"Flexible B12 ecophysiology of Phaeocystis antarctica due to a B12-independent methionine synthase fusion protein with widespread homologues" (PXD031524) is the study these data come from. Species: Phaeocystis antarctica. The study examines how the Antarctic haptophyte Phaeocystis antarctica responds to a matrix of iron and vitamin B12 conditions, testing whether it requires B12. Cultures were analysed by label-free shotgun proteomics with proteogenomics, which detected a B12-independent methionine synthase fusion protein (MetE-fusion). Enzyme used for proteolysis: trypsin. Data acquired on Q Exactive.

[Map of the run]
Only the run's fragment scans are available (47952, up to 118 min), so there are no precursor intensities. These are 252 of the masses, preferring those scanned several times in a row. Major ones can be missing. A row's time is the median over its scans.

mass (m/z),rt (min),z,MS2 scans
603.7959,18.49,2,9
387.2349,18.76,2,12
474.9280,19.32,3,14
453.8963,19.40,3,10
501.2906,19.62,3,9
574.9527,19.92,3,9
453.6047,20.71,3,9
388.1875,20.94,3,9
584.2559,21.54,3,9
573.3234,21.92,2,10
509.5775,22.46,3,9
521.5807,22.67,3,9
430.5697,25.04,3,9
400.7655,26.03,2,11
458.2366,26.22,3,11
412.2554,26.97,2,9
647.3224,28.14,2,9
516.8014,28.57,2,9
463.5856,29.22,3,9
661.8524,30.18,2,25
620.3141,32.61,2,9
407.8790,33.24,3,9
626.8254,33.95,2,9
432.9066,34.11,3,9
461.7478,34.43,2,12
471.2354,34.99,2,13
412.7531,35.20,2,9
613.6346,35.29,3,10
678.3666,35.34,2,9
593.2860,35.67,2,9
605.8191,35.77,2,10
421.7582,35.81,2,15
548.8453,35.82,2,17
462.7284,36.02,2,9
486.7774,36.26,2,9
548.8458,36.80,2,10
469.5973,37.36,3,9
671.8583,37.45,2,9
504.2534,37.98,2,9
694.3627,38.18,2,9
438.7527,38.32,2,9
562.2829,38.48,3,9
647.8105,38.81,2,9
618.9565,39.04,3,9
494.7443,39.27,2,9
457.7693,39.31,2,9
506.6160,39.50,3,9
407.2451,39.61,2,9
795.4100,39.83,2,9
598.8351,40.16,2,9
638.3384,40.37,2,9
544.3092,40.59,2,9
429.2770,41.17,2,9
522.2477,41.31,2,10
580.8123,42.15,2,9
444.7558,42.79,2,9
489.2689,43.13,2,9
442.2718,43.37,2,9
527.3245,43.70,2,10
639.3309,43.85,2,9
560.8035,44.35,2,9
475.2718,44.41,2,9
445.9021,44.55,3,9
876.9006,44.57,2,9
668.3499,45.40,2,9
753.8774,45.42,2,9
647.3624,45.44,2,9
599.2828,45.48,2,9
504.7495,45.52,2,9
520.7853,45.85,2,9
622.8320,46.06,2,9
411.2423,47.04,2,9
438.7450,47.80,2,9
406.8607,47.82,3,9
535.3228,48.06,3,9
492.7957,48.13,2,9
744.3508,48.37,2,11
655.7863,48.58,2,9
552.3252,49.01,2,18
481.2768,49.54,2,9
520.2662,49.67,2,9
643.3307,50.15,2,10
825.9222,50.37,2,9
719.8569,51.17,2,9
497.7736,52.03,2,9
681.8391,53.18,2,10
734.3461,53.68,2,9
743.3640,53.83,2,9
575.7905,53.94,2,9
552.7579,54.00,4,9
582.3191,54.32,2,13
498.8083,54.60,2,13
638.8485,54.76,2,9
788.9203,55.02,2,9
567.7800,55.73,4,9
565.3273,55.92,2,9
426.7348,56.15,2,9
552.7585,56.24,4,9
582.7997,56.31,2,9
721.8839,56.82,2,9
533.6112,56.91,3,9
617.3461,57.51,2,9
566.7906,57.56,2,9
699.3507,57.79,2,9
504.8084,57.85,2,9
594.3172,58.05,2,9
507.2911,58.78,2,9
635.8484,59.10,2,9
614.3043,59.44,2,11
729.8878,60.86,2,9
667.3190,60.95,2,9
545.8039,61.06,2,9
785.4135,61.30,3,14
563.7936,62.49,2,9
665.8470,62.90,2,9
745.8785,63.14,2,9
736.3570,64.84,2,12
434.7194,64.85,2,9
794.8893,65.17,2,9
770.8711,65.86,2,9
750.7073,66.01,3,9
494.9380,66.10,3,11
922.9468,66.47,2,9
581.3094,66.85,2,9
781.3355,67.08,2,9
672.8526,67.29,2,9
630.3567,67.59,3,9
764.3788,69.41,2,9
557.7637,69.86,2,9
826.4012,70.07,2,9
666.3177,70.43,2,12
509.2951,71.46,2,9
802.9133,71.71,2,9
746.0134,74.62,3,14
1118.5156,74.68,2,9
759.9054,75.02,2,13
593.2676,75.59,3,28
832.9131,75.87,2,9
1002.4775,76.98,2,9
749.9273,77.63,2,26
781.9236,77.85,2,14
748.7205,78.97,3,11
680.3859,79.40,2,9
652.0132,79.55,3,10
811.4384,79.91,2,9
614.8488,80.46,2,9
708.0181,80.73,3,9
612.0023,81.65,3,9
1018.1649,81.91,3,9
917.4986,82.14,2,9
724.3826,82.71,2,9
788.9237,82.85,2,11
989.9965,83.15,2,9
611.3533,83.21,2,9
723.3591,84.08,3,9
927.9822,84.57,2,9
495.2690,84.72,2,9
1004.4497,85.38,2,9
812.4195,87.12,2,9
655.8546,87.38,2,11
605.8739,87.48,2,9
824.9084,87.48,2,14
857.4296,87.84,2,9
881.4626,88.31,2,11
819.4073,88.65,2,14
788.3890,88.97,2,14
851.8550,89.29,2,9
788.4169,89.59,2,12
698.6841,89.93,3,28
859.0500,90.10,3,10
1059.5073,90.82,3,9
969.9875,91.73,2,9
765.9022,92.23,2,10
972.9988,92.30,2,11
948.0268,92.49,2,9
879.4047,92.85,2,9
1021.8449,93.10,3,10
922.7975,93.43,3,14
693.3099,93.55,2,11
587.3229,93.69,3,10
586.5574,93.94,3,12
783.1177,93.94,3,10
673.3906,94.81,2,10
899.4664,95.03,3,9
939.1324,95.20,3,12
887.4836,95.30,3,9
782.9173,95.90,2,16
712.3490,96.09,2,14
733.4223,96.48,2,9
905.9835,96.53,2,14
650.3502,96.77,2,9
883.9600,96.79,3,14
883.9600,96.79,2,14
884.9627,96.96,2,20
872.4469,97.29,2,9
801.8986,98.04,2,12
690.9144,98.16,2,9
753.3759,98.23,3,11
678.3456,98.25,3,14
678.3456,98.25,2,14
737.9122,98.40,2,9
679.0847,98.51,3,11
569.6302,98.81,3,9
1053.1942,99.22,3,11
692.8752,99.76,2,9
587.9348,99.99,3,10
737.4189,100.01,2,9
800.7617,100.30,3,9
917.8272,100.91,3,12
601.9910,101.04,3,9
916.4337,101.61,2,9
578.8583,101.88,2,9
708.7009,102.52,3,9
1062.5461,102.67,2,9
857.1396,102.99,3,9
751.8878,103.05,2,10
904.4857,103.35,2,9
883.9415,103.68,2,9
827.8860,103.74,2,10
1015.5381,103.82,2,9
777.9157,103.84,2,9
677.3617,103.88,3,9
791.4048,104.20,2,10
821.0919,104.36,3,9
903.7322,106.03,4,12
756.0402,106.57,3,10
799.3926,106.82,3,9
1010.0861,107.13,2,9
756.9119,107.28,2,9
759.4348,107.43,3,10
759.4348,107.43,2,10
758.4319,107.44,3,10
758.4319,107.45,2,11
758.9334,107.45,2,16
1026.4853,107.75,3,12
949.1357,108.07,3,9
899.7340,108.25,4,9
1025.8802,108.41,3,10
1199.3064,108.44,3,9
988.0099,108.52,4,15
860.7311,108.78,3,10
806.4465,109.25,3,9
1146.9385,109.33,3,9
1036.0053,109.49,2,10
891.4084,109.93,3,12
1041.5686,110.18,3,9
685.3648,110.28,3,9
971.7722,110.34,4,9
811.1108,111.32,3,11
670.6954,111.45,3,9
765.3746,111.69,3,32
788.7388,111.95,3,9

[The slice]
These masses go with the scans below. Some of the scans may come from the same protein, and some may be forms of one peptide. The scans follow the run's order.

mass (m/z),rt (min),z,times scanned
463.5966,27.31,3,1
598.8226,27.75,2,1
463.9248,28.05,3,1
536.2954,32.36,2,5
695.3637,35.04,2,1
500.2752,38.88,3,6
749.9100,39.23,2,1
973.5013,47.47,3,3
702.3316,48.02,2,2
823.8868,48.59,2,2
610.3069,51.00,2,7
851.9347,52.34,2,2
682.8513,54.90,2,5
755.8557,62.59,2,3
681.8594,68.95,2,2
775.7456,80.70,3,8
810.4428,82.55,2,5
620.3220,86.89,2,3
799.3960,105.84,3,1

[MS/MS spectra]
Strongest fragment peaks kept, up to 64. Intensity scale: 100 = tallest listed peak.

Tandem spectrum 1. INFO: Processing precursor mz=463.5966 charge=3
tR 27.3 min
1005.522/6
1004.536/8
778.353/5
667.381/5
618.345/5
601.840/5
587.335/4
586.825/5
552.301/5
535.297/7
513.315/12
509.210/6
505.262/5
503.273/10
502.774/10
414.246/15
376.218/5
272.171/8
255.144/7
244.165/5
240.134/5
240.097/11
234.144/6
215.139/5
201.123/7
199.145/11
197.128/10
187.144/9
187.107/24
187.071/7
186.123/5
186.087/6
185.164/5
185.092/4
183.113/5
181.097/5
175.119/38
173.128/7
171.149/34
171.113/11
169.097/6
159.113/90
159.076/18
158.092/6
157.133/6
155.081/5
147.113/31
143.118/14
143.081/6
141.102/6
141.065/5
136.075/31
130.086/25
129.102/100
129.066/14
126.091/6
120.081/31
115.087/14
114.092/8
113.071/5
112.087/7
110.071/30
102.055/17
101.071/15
Fragment matches: {"102.055": "immonium E", "129.102": "y(1)-H2O", "130.086": "y(1)-NH3", "147.113": "y(1)", "159.113": "a(2)", "169.097": "b(2)-H2O", "187.107": "b(2)", "234.144": "y(2)", "376.218": "y(4)", "502.774": "y(10)++", "503.273": "y(10)++ isotope", "505.262": "y(5)", "552.301": "y(11)++", "601.840": "y(12)++", "618.345": "y(6)", "1004.536": "y(10)"}
Possible sequences: {"SVVVSNGKLEAASK": "high, 99%"}
Source protein: Mg-protoporphyrin IX chelatase (chlI, G9FIB3)

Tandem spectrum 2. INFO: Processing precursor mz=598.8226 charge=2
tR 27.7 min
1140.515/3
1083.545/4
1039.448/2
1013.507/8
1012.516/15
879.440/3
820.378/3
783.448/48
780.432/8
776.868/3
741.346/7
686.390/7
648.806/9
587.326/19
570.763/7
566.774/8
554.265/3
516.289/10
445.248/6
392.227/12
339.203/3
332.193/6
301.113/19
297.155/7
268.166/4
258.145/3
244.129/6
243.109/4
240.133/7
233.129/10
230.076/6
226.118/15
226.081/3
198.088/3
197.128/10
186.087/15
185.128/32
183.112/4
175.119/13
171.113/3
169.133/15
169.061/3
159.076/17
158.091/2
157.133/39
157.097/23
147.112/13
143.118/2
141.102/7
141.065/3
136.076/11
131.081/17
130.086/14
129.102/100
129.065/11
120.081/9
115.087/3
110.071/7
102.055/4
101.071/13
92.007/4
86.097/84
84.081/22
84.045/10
Fragment matches: {"84.045": "immonium Q-NH3", "86.097": "immonium L/I", "101.071": "immonium Q", "157.133": "a(2)", "158.091": "y(1)-NH3", "175.119": "y(1)", "185.128": "b(2)", "186.087": "int. AGG", "230.076": "int. GGD", "268.166": "int. PVA", "301.113": "int. AGGD", "339.203": "int. PVAA", "392.227": "y(8)++", "445.248": "y(4)", "516.289": "y(5)", "587.326": "y(6)", "686.390": "y(7)", "783.448": "y(8)", "1012.516": "y(11)", "1083.545": "y(12)"}
Possible sequences: {"IAGGDPVAAAQAR": "high, 99%"}
Source protein: valine--tRNA ligase (PANT1444_LOCUS8774, A0A7S0HG63)

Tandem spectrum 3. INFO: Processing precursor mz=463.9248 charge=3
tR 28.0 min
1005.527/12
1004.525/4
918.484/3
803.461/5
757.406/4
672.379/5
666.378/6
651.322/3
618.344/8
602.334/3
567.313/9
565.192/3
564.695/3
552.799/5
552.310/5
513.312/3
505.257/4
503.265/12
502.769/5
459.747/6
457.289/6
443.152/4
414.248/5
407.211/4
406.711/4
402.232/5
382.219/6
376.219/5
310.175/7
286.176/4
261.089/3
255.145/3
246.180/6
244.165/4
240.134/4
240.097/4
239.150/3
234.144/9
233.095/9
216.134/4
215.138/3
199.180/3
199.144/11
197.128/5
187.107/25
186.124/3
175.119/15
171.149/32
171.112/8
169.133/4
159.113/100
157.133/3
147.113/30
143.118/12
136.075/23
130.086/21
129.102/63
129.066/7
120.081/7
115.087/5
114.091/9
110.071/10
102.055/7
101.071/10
Relative to scan 1, the neutral mass is about 0.98 Da heavier. The peaks in common include scan 1's b(2), y(1), y(2), y(4), y(5) and y(6). Moved by the same mass, divided by the ion's charge: scan 1's y(10) to 1005.527, y(10)++ to 503.265, y(11)++ to 552.799, y(12)++ to 602.334.
Fragment matches: {"102.055": "immonium E", "129.102": "y(1)-H2O", "130.086": "y(1)-NH3", "147.113": "y(1)", "159.113": "a(2)", "171.149": "int. VV-CO", "186.124": "int. GK", "187.107": "b(2)", "199.144": "int. VV", "216.134": "y(2)-H2O", "234.144": "y(2)", "286.176": "b(3)", "376.219": "y(4)", "402.232": "y(8)++", "459.747": "y(9)++", "503.265": "y(10)++", "505.257": "y(5)", "552.799": "y(11)++", "602.334": "y(12)++", "618.344": "y(6)", "803.461": "y(8)", "918.484": "y(9)", "1005.527": "y(10)"}
Possible sequences: {"SVVVSN(deam)GKLEAASK": "high, 99%"}
Source protein: Mg-protoporphyrin IX chelatase (chlI, G9FIB3)

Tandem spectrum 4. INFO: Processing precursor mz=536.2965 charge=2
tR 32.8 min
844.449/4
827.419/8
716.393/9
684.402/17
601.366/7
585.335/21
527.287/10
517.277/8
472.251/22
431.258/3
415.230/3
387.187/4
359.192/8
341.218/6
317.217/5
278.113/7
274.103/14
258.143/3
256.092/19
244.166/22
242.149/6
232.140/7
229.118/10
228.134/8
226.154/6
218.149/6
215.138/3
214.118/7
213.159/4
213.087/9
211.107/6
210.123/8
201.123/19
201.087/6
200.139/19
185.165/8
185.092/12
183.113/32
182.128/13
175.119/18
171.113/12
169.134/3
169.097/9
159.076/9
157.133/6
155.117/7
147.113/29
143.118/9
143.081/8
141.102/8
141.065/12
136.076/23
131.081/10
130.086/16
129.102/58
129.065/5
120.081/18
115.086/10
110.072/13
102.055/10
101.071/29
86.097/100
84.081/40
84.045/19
Fragment matches: {"84.081": "immonium K-NH3", "86.097": "immonium L/I", "129.102": "y(1)-H2O", "130.086": "y(1)-NH3", "131.081": "a(2)", "141.065": "b(2)-H2O", "147.113": "y(1)", "159.076": "b(2)", "226.154": "y(2)-H2O", "228.134": "int. LGG", "244.166": "y(2)", "256.092": "b(3)-H2O", "274.103": "b(3)", "359.192": "a(4)", "387.187": "b(4)", "415.230": "y(4)", "472.251": "y(5)", "527.287": "parent-NH3++", "585.335": "y(6)", "684.402": "y(7)", "827.419": "b(9)"}
Possible sequences: {"GTDIVLGGNPK picked at isotope +1": "high, 99%"}
Source protein: Protein translocase subunit SecA (secA, G9FI55)

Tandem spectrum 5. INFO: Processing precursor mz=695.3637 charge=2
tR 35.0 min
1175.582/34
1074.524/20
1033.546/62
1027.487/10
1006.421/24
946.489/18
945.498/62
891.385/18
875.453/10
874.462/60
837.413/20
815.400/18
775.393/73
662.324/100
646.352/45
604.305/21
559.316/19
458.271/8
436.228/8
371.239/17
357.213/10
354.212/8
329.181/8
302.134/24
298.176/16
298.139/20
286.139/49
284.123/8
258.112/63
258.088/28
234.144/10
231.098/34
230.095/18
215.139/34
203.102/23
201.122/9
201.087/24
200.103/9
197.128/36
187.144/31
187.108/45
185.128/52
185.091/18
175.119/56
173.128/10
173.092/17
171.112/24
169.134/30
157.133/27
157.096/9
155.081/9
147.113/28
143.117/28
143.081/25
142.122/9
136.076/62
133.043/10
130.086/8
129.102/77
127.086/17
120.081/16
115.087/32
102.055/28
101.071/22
Fragment matches: {"102.055": "immonium E", "175.119": "y(1)", "187.144": "a(2)", "197.128": "b(2)-H2O", "215.139": "b(2)", "284.123": "int. TEA-H2O", "298.176": "b(3)-H2O", "302.134": "int. TEA", "354.212": "y(3)-NH3", "371.239": "y(3)", "458.271": "y(4)", "559.316": "y(5)", "646.352": "y(6)", "775.393": "y(7)", "874.462": "y(8)", "945.498": "y(9)", "1175.582": "y(11)"}
Possible sequences: {"LTTEAVESTSPVR": "high, 99%"}
Source protein: Mannosyltransferase (PANT1444_LOCUS12211, A0A7S0ERF4)
Probable co-eluting peptide: IGDVDNDPEFNR (2+, m/z 695.81): b(2) 171.112, b(3) 286.139, y(3) 436.228, y(5) 662.324, y(8) 1006.421

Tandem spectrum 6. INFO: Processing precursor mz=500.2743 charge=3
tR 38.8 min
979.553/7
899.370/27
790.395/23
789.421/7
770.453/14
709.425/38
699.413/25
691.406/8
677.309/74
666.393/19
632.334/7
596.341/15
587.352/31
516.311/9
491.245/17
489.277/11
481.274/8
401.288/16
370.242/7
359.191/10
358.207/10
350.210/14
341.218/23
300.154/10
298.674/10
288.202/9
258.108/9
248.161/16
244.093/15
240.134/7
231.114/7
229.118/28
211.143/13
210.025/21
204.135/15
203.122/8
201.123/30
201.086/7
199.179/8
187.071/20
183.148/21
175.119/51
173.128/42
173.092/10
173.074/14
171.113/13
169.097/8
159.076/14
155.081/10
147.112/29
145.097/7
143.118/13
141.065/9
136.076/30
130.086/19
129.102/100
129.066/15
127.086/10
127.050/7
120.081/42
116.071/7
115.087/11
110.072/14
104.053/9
Fragment matches: {"116.071": "y(2)-NH3++", "129.066": "b(2)", "129.102": "y(1)-H2O", "130.086": "y(1)-NH3", "147.112": "y(1)", "248.161": "y(2)", "298.674": "b(6)++", "300.154": "int. IGE", "358.207": "y(3)-H2O", "359.191": "y(3)-NH3", "370.242": "b(4)", "481.274": "b(5)-H2O", "491.245": "y(4)", "596.341": "b(6)", "677.309": "y(6)", "691.406": "b(7)-H2O", "709.425": "b(7)", "790.395": "y(7)"}
Possible sequences: {"AGLKEPLIGEDQTK": "high, 99%"}
Source protein: Major facilitator superfamily (MFS) profile domain-containing protein (PANT1444_LOCUS10284, A0A7S0EQ20)

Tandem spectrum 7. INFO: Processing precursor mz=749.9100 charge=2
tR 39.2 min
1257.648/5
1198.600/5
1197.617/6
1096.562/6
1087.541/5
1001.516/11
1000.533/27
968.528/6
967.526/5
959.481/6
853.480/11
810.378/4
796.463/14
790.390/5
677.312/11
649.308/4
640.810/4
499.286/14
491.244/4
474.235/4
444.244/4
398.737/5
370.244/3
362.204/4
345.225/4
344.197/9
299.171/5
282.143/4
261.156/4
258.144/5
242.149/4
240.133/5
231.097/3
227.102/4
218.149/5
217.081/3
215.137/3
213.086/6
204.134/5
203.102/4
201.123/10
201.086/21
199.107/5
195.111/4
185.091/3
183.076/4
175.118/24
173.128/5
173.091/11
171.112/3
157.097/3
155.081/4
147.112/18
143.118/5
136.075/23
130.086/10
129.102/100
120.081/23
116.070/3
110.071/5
The same neutral mass as scan 6, at another charge and at about the same time. Shared peaks include scan 6's b(4), y(1), y(4), y(6) and y(7).
Fragment matches: {"129.102": "y(1)-H2O", "130.086": "y(1)-NH3", "147.112": "y(1)", "242.149": "b(3)", "370.244": "b(4)", "491.244": "y(4)", "499.286": "b(5)", "677.312": "y(6)", "790.390": "y(7)", "1000.533": "y(9)"}
Possible sequences: {"AGLKEPLIGEDQTK": "high, 99%"}
Source protein: Major facilitator superfamily (MFS) profile domain-containing protein (PANT1444_LOCUS10284, A0A7S0EQ20)

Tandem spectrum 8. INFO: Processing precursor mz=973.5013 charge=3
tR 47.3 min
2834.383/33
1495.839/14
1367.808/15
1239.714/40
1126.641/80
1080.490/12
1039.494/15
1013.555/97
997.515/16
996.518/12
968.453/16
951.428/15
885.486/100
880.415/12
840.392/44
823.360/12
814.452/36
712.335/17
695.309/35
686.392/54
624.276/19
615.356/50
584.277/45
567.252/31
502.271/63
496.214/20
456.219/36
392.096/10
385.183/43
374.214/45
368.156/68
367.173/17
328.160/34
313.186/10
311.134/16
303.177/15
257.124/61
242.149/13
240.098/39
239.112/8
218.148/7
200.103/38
Fragment matches: {"303.177": "y(2)", "374.214": "y(3)", "502.271": "y(4)", "615.356": "y(5)", "686.392": "y(6)"}
Possible sequences: {"LTKRQYEHEVSWSTSTWLALQAQR": "low, 60%"}
Source protein: Uncharacterized protein (PANT1444_LOCUS2395, A0A7S0E269), if the peptide is right

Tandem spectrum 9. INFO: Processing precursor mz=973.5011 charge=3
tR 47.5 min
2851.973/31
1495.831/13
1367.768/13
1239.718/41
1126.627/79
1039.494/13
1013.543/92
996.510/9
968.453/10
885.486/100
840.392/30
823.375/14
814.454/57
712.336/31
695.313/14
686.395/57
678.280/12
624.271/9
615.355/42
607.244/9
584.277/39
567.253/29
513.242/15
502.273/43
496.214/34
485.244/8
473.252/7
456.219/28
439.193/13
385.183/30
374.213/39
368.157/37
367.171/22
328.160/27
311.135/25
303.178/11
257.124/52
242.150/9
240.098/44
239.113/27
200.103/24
Fragment matches: {"303.178": "y(2)", "374.213": "y(3)", "485.244": "y(4)-NH3", "502.273": "y(4)", "615.355": "y(5)", "686.395": "y(6)"}
Possible sequences: {"LTKRQYEHEVSWSTSTWLALQAQR": "low, 60%"}
Source protein: Uncharacterized protein (PANT1444_LOCUS2395, A0A7S0E269), if the peptide is right

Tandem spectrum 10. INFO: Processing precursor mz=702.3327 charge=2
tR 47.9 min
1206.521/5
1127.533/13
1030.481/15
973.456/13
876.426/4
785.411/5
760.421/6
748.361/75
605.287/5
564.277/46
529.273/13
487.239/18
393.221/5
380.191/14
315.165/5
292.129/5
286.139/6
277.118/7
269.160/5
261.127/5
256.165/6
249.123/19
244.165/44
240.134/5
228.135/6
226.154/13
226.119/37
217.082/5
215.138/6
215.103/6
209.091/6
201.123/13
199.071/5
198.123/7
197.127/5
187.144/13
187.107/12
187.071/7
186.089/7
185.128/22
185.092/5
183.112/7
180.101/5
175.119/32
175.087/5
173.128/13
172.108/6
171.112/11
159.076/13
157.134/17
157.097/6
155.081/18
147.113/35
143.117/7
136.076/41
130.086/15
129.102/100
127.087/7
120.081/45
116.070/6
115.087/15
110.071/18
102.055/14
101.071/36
Fragment matches: {"101.071": "immonium Q", "102.055": "immonium E", "120.081": "immonium F", "175.119": "y(1)", "249.123": "a(2)", "277.118": "b(2)", "380.191": "int. PGPQ", "393.221": "y(3)", "487.239": "y(8)++", "564.277": "y(10)++", "748.361": "y(6)", "876.426": "y(7)", "973.456": "y(8)", "1030.481": "y(9)", "1127.533": "y(10)"}
Possible sequences: {"FEPGPQPEEAFR": "high, 99%"}
Source protein: Mannosyltransferase (PANT1444_LOCUS12211, A0A7S0ERF4)

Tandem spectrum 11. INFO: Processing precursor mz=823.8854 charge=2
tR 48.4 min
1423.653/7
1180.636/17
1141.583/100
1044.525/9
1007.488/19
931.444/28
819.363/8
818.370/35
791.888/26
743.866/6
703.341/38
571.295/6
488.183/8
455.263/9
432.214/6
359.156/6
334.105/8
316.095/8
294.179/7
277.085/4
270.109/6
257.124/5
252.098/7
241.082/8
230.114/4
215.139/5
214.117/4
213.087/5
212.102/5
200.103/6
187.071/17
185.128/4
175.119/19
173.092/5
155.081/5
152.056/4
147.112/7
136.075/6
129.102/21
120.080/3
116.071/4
Fragment matches: {"155.081": "b(2)-H2O", "173.092": "b(2)", "175.119": "y(1)", "187.071": "int. GE", "212.102": "b(3)-H2O", "230.114": "b(3)", "277.085": "int. EM(ox)", "316.095": "int. GEM(ox)-H2O", "334.105": "int. GEM(ox)", "359.156": "b(4)", "432.214": "y(3)", "488.183": "b(5)-H2O", "571.295": "y(10)++", "703.341": "y(6)", "791.888": "parent-CH4SO++", "818.370": "y(7)", "931.444": "y(8)", "1044.525": "y(9)", "1141.583": "y(10)"}
Possible sequences: {"ATGEM(ox)PLLDAAEQER": "high, 99%"}
Source protein: Uncharacterized protein (PANT1444_LOCUS7545, A0A7S0EHJ1)

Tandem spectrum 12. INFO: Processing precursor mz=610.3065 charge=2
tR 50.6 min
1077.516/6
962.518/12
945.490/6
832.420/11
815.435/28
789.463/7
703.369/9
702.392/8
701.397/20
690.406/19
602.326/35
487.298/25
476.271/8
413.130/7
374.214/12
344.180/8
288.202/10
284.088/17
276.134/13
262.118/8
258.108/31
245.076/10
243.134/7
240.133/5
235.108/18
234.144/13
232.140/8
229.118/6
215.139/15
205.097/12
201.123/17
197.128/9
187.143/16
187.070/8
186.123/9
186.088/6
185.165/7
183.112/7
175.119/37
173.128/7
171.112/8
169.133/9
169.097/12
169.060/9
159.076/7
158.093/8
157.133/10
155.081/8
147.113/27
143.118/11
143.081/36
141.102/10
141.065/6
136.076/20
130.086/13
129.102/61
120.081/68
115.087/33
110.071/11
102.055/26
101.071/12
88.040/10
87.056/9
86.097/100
Fragment matches: {"86.097": "immonium L/I", "87.056": "immonium N", "88.040": "immonium D", "101.071": "immonium Q", "115.087": "a(2)", "120.081": "immonium F", "143.081": "b(2)", "158.093": "y(1)-NH3", "159.076": "int. AD-CO", "175.119": "y(1)", "187.070": "int. AD", "201.123": "int. DL-CO", "229.118": "int. DL", "258.108": "b(3)", "262.118": "int. FN", "374.214": "y(3)", "487.298": "y(4)", "602.326": "y(5)", "701.397": "y(6)", "815.435": "y(7)"}
Possible sequences: {"AADFNVDLAQR": "high, 99%"}
Source protein: Dynactin subunit 6 (PANT1444_LOCUS11543, A0A7S0EPL1)

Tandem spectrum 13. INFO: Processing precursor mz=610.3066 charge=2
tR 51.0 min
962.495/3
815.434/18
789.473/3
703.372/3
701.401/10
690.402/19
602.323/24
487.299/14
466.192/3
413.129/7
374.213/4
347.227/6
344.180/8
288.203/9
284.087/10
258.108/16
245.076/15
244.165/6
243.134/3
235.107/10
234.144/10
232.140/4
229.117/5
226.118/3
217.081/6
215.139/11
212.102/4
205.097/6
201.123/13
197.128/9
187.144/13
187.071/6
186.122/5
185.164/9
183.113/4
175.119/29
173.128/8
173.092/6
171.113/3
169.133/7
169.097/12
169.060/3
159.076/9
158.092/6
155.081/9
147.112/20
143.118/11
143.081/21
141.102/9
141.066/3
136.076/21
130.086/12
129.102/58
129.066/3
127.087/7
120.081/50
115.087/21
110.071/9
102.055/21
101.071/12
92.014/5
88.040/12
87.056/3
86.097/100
The same precursor as scan 12 and at about the same time. Shared peaks include scan 12's b(2), b(3), y(1), y(3), y(4), y(5), y(6) and y(7).
Fragment matches: {"86.097": "immonium L/I", "87.056": "immonium N", "88.040": "immonium D", "101.071": "immonium Q", "115.087": "a(2)", "120.081": "immonium F", "143.081": "b(2)", "158.092": "y(1)-NH3", "175.119": "y(1)", "258.108": "b(3)", "374.213": "y(3)", "487.299": "y(4)", "602.323": "y(5)", "701.401": "y(6)", "815.434": "y(7)", "962.495": "y(8)"}
Possible sequences: {"AADFNVDLAQR": "high, 99%"}
Source protein: Dynactin subunit 6 (PANT1444_LOCUS11543, A0A7S0EPL1)

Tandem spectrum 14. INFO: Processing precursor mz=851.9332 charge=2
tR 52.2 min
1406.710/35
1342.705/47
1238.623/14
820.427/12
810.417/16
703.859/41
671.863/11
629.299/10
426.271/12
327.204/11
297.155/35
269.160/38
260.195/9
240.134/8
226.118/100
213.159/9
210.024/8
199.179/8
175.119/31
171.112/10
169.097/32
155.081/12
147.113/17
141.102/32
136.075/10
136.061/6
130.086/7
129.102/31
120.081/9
Fragment matches: {"120.081": "immonium F", "129.102": "y(1)-H2O", "130.086": "y(1)-NH3", "141.102": "a(2)", "147.113": "y(1)", "155.081": "int. PG", "169.097": "b(2)", "171.112": "int. IG", "226.118": "b(3)", "240.134": "int. APA", "260.195": "y(2)", "269.160": "a(4)", "297.155": "b(4)", "671.863": "y(15)-CH4SO++", "703.859": "y(15)++", "810.417": "y(7)", "1238.623": "y(13)", "1342.705": "y(15)-CH4SO", "1406.710": "y(15)"}
Possible sequences: {"APGAPAGGGGSIGFM(ox)QALK": "fairly high, 90%"}
Source protein: Major facilitator superfamily (MFS) profile domain-containing protein (PANT1444_LOCUS10284, A0A7S0EQ20)

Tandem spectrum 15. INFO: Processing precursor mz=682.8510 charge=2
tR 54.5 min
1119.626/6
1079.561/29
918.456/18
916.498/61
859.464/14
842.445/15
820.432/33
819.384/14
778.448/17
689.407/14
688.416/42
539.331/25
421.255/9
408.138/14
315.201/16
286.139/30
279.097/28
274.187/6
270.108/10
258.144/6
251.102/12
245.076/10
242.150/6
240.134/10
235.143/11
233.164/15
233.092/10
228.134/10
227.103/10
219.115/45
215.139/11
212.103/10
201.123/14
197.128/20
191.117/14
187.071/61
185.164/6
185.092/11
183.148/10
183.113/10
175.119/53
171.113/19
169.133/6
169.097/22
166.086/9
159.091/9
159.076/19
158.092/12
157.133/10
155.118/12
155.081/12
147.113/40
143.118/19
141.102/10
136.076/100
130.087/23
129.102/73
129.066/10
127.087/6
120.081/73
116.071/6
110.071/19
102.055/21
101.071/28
Fragment matches: {"102.055": "immonium E", "120.081": "immonium F", "136.076": "immonium Y", "158.092": "y(1)-NH3", "159.076": "a(2)", "175.119": "y(1)", "187.071": "b(2)", "258.144": "a(3)", "274.187": "y(2)", "286.139": "b(3)", "421.255": "y(3)", "688.416": "y(6)", "842.445": "y(8)-NH3", "916.498": "y(9)", "1079.561": "y(10)"}
Possible sequences: {"GEVYGGNPAVFVR": "high, 99%"}
Source protein: Dynactin subunit 6 (PANT1444_LOCUS11543, A0A7S0EPL1)

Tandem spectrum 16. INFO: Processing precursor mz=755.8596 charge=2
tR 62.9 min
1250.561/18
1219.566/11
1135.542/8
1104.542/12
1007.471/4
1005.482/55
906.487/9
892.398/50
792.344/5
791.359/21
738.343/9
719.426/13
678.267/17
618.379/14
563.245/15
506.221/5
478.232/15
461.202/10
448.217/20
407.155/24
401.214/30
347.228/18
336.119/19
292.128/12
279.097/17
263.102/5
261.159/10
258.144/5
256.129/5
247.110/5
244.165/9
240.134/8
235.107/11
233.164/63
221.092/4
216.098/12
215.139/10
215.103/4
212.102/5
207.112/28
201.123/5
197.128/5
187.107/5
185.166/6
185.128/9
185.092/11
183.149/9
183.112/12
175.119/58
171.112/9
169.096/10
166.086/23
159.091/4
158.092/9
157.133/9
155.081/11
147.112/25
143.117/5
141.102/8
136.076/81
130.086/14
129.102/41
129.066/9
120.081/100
Fragment matches: {"129.066": "b(2)", "136.076": "immonium Y", "158.092": "y(1)-NH3", "175.119": "y(1)", "292.128": "b(3)", "336.119": "int. GYD", "407.155": "b(4)", "448.217": "y(4)", "478.232": "a(5)", "506.221": "b(5)", "563.245": "y(5)", "678.267": "y(6)", "791.359": "y(7)", "892.398": "y(8)", "1005.482": "y(9)", "1104.542": "y(10)", "1219.566": "y(11)"}
Possible sequences: {"AGYDVLTLDDSADR": "fairly high, 90%"}
Source protein: Uroporphyrinogen decarboxylase (PANT1444_LOCUS8343, A0A7S0HFN3)

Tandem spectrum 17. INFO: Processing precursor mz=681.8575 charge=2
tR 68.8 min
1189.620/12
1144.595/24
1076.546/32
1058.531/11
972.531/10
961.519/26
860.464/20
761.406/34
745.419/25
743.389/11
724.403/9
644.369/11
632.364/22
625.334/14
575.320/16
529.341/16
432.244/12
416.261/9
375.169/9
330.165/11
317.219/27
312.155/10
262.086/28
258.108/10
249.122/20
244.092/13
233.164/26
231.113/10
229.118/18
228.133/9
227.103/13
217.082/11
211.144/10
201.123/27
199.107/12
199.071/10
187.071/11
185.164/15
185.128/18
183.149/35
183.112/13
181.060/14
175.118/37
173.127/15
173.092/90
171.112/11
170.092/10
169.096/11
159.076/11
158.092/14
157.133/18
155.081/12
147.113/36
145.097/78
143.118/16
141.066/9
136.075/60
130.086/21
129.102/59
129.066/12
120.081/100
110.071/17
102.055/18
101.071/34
Fragment matches: {"101.071": "immonium Q", "102.055": "a(1)", "120.081": "immonium F", "158.092": "y(1)-NH3", "175.118": "y(1)", "249.122": "a(2)", "416.261": "y(3)", "529.341": "y(4)", "644.369": "y(5)", "745.419": "y(6)", "972.531": "y(8)"}
Possible sequences: {"EFNNLTDIQLR": "medium, 80%"}
Source protein: Protein translocase subunit SecA (secA, G9FI55), if the peptide is right

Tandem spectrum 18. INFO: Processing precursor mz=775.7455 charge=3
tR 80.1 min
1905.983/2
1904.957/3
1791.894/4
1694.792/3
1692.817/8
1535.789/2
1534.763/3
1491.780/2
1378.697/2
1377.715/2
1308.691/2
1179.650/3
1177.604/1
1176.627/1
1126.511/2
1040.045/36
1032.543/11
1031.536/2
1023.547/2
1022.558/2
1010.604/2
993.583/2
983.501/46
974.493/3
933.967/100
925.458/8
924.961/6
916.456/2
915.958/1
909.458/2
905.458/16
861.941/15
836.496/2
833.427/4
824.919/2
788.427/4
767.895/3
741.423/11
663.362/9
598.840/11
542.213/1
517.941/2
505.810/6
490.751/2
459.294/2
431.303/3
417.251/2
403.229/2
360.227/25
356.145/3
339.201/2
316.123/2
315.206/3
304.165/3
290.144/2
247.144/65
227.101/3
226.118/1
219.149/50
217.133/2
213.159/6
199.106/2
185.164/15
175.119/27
Fragment matches: {"175.119": "y(1)", "185.164": "int. VL-CO", "199.106": "int. PE-CO", "213.159": "int. VL", "219.149": "a(2)", "226.118": "int. PQ", "227.101": "int. PE", "247.144": "b(2)", "290.144": "y(2)", "316.123": "int. GSGN", "339.201": "int. PQL", "356.145": "int. PEE", "360.227": "b(3)", "403.229": "y(3)", "431.303": "a(4)", "459.294": "b(4)", "505.810": "y(8)++", "598.840": "y(10)++", "663.362": "y(11)++", "741.423": "y(6)", "767.895": "y(13)-NH3++", "824.919": "y(14)-NH3++", "833.427": "y(14)++", "861.941": "y(15)++", "905.458": "b(17)++", "924.961": "y(17)-H2O++", "925.458": "y(17)-NH3++", "933.967": "y(17)++", "974.493": "y(18)-H2O++", "983.501": "y(18)++", "993.583": "y(8)-NH3", "1010.604": "y(8)", "1031.536": "y(19)-NH3++", "1040.045": "y(19)++", "1179.650": "y(10)-NH3", "1308.691": "y(11)-NH3", "1791.894": "b(17)-H2O"}
Possible sequences: {"FVLVGSGNPEEGELRPQLLDR": "high, 99%"}
Source protein: Mg-protoporphyrin IX chelatase (chlI, G9FIB3)

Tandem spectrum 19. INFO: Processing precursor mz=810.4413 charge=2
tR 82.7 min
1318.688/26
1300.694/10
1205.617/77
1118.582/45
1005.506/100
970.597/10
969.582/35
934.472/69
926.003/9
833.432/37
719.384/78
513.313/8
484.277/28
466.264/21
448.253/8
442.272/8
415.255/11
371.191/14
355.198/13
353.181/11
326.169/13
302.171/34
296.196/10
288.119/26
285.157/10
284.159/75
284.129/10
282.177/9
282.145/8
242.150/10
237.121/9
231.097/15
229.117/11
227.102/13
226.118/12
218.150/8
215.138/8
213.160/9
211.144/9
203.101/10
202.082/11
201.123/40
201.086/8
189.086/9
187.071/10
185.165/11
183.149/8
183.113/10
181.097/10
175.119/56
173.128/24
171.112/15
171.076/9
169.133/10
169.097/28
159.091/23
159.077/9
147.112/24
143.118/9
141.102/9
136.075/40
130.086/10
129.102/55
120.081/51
Fragment matches: {"120.081": "immonium F", "159.077": "int. TG", "171.076": "b(2)-H2O", "173.128": "int. LS-CO", "175.119": "y(1)", "183.113": "int. LS-H2O", "189.086": "b(2)", "201.123": "int. LS", "215.138": "int. TI", "284.159": "b(3)-H2O", "302.171": "b(3)", "415.255": "b(4)", "484.277": "b(5)-H2O", "719.384": "y(7)", "833.432": "y(8)", "934.472": "y(9)", "1005.506": "y(10)", "1118.582": "y(11)", "1205.617": "y(12)", "1300.694": "y(13)-H2O", "1318.688": "y(13)"}
Possible sequences: {"STILSIATNPTGFAAR": "high, 99%"}
Source protein: Dynactin subunit 6 (PANT1444_LOCUS11543, A0A7S0EPL1)

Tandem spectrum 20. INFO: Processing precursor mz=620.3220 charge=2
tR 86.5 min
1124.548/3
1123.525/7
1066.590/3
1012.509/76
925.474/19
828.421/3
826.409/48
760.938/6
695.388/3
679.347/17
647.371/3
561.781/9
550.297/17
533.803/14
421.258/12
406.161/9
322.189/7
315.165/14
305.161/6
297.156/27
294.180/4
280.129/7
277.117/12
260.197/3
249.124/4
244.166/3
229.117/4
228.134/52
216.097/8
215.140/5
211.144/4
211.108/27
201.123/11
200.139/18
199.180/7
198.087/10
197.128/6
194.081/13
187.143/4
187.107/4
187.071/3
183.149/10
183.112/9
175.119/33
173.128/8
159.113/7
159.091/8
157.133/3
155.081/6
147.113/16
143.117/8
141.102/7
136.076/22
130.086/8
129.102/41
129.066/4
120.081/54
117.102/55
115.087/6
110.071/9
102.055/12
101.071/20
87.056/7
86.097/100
Fragment matches: {"101.071": "immonium Q", "102.055": "immonium E", "120.081": "immonium F", "159.113": "int. SV-CO", "175.119": "y(1)", "187.107": "int. SV", "198.087": "int. QS-H2O", "200.139": "a(2)", "201.123": "int. EV-CO", "211.108": "b(2)-NH3", "216.097": "int. QS", "228.134": "b(2)", "229.117": "int. EV", "249.124": "int. FE-CO", "277.117": "int. FE", "297.156": "b(3)-H2O", "305.161": "y(2)-NH3", "315.165": "b(3)", "322.189": "y(2)", "406.161": "int. FEE", "421.258": "y(3)", "550.297": "y(4)", "561.781": "y(9)-H2O++", "679.347": "y(5)", "826.409": "y(6)", "925.474": "y(7)", "1012.509": "y(8)", "1123.525": "y(9)-NH3"}
Possible sequences: {"VQSVFEEVFR": "high, 99%"}
Source protein: Mg-protoporphyrin IX chelatase (chlI, G9FIB3)

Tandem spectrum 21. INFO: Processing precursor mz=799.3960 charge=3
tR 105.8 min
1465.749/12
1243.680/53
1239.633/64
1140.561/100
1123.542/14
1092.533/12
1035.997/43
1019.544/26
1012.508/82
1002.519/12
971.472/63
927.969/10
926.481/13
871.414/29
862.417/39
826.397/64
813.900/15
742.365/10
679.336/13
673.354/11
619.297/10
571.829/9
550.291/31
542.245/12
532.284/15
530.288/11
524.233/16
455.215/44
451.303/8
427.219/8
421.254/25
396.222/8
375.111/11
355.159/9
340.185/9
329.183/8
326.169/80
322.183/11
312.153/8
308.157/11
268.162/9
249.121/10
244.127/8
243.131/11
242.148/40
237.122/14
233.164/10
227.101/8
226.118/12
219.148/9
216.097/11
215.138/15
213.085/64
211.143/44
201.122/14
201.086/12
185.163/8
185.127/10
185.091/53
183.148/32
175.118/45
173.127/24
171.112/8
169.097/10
Compared with scan 20, this peptide measures about 1156.54 Da heavier. Shared peaks include that scan's y(1), y(2), y(3), y(4), y(5), y(6) and y(8).
Fragment matches: {"173.127": "int. SI-CO", "175.118": "y(1)", "183.148": "int. PL-CO", "185.091": "a(2)", "201.122": "int. SI", "211.143": "int. PL", "213.085": "b(2)", "215.138": "int. LE-CO", "216.097": "int. QS", "243.131": "int. LE", "244.127": "int. DK", "308.157": "b(3)-H2O", "322.183": "y(2)", "326.169": "b(3)", "340.185": "int. PLE", "375.111": "int. DSGD", "421.254": "y(3)", "427.219": "a(4)", "455.215": "b(4)", "524.233": "b(5)-H2O", "532.284": "y(4)-H2O", "542.245": "b(5)", "550.291": "y(4)", "679.336": "y(5)", "813.900": "y(14)++", "826.397": "y(6)", "862.417": "y(15)-H2O++", "871.414": "y(15)++", "927.969": "y(16)++", "971.472": "y(17)++", "1012.508": "y(8)", "1035.997": "y(18)++", "1092.533": "y(19)++", "1123.542": "y(9)-NH3", "1140.561": "y(9)", "1239.633": "y(10)", "1465.749": "y(12)-NH3"}
Possible sequences: {"DPLESIDSGDKVQSVFEEVFR": "high, 99%"}
Source protein: Mg-protoporphyrin IX chelatase (chlI, G9FIB3)

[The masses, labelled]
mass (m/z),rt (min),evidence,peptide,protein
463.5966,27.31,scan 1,SVVVSNGKLEAASK,chlI
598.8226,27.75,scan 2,IAGGDPVAAAQAR,valine--tRNA ligase (A0A7S0HG63)
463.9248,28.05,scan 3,SVVVSN(deam)GKLEAASK,chlI
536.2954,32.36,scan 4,GTDIVLGGNPK picked at isotope +1,secA
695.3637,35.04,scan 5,LTTEAVESTSPVR,Mannosyltransferase (A0A7S0ERF4)
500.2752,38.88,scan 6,AGLKEPLIGEDQTK,Major facilitator superfamily (MFS) profile domain-containing protein (A0A7S0EQ20)
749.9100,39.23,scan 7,AGLKEPLIGEDQTK,Major facilitator superfamily (MFS) profile domain-containing protein (A0A7S0EQ20)
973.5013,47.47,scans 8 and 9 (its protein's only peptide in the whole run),LTKRQYEHEVSWSTSTWLALQAQR (uncertain),"Uncharacterized protein (A0A7S0E269), if the peptide is right (rests on one peptide)"
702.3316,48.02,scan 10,FEPGPQPEEAFR,Mannosyltransferase (A0A7S0ERF4)
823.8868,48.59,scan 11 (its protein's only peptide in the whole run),ATGEM(ox)PLLDAAEQER,Uncharacterized protein (A0A7S0EHJ1) (rests on one peptide)
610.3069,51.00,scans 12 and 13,AADFNVDLAQR,Dynactin subunit 6 (A0A7S0EPL1)
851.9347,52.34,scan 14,APGAPAGGGGSIGFM(ox)QALK,Major facilitator superfamily (MFS) profile domain-containing protein (A0A7S0EQ20)
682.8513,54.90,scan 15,GEVYGGNPAVFVR,Dynactin subunit 6 (A0A7S0EPL1)
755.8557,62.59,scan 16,AGYDVLTLDDSADR,Uroporphyrinogen decarboxylase (A0A7S0HFN3)
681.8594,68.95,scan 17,EFNNLTDIQLR (uncertain),"secA, if the peptide is right"
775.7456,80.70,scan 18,FVLVGSGNPEEGELRPQLLDR,chlI
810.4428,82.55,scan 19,STILSIATNPTGFAAR,Dynactin subunit 6 (A0A7S0EPL1)
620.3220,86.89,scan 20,VQSVFEEVFR,chlI
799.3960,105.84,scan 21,DPLESIDSGDKVQSVFEEVFR,chlI

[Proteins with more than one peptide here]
- Scans 1, 3, 18, 20 and 21: 4 peptides of Mg-protoporphyrin IX chelatase (chlI, G9FIB3). These scans cover residues 92-105, 191-211 and 333-353 of its 353 residues.
- Scans 5 and 10: 2 peptides of Mannosyltransferase (PANT1444_LOCUS12211, A0A7S0ERF4). These scans cover residues 170-182 and 195-206 of its 248 residues.
- Scans 6, 7 and 14: 2 peptides of Major facilitator superfamily (MFS) profile domain-containing protein (PANT1444_LOCUS10284, A0A7S0EQ20). These scans cover residues 2-15 and 225-243 of its 442 residues.
- Scans 12, 13, 15 and 19: 3 peptides of Dynactin subunit 6 (PANT1444_LOCUS11543, A0A7S0EPL1). These scans cover residues 119-134, 193-205 and 220-230 of its 252 residues.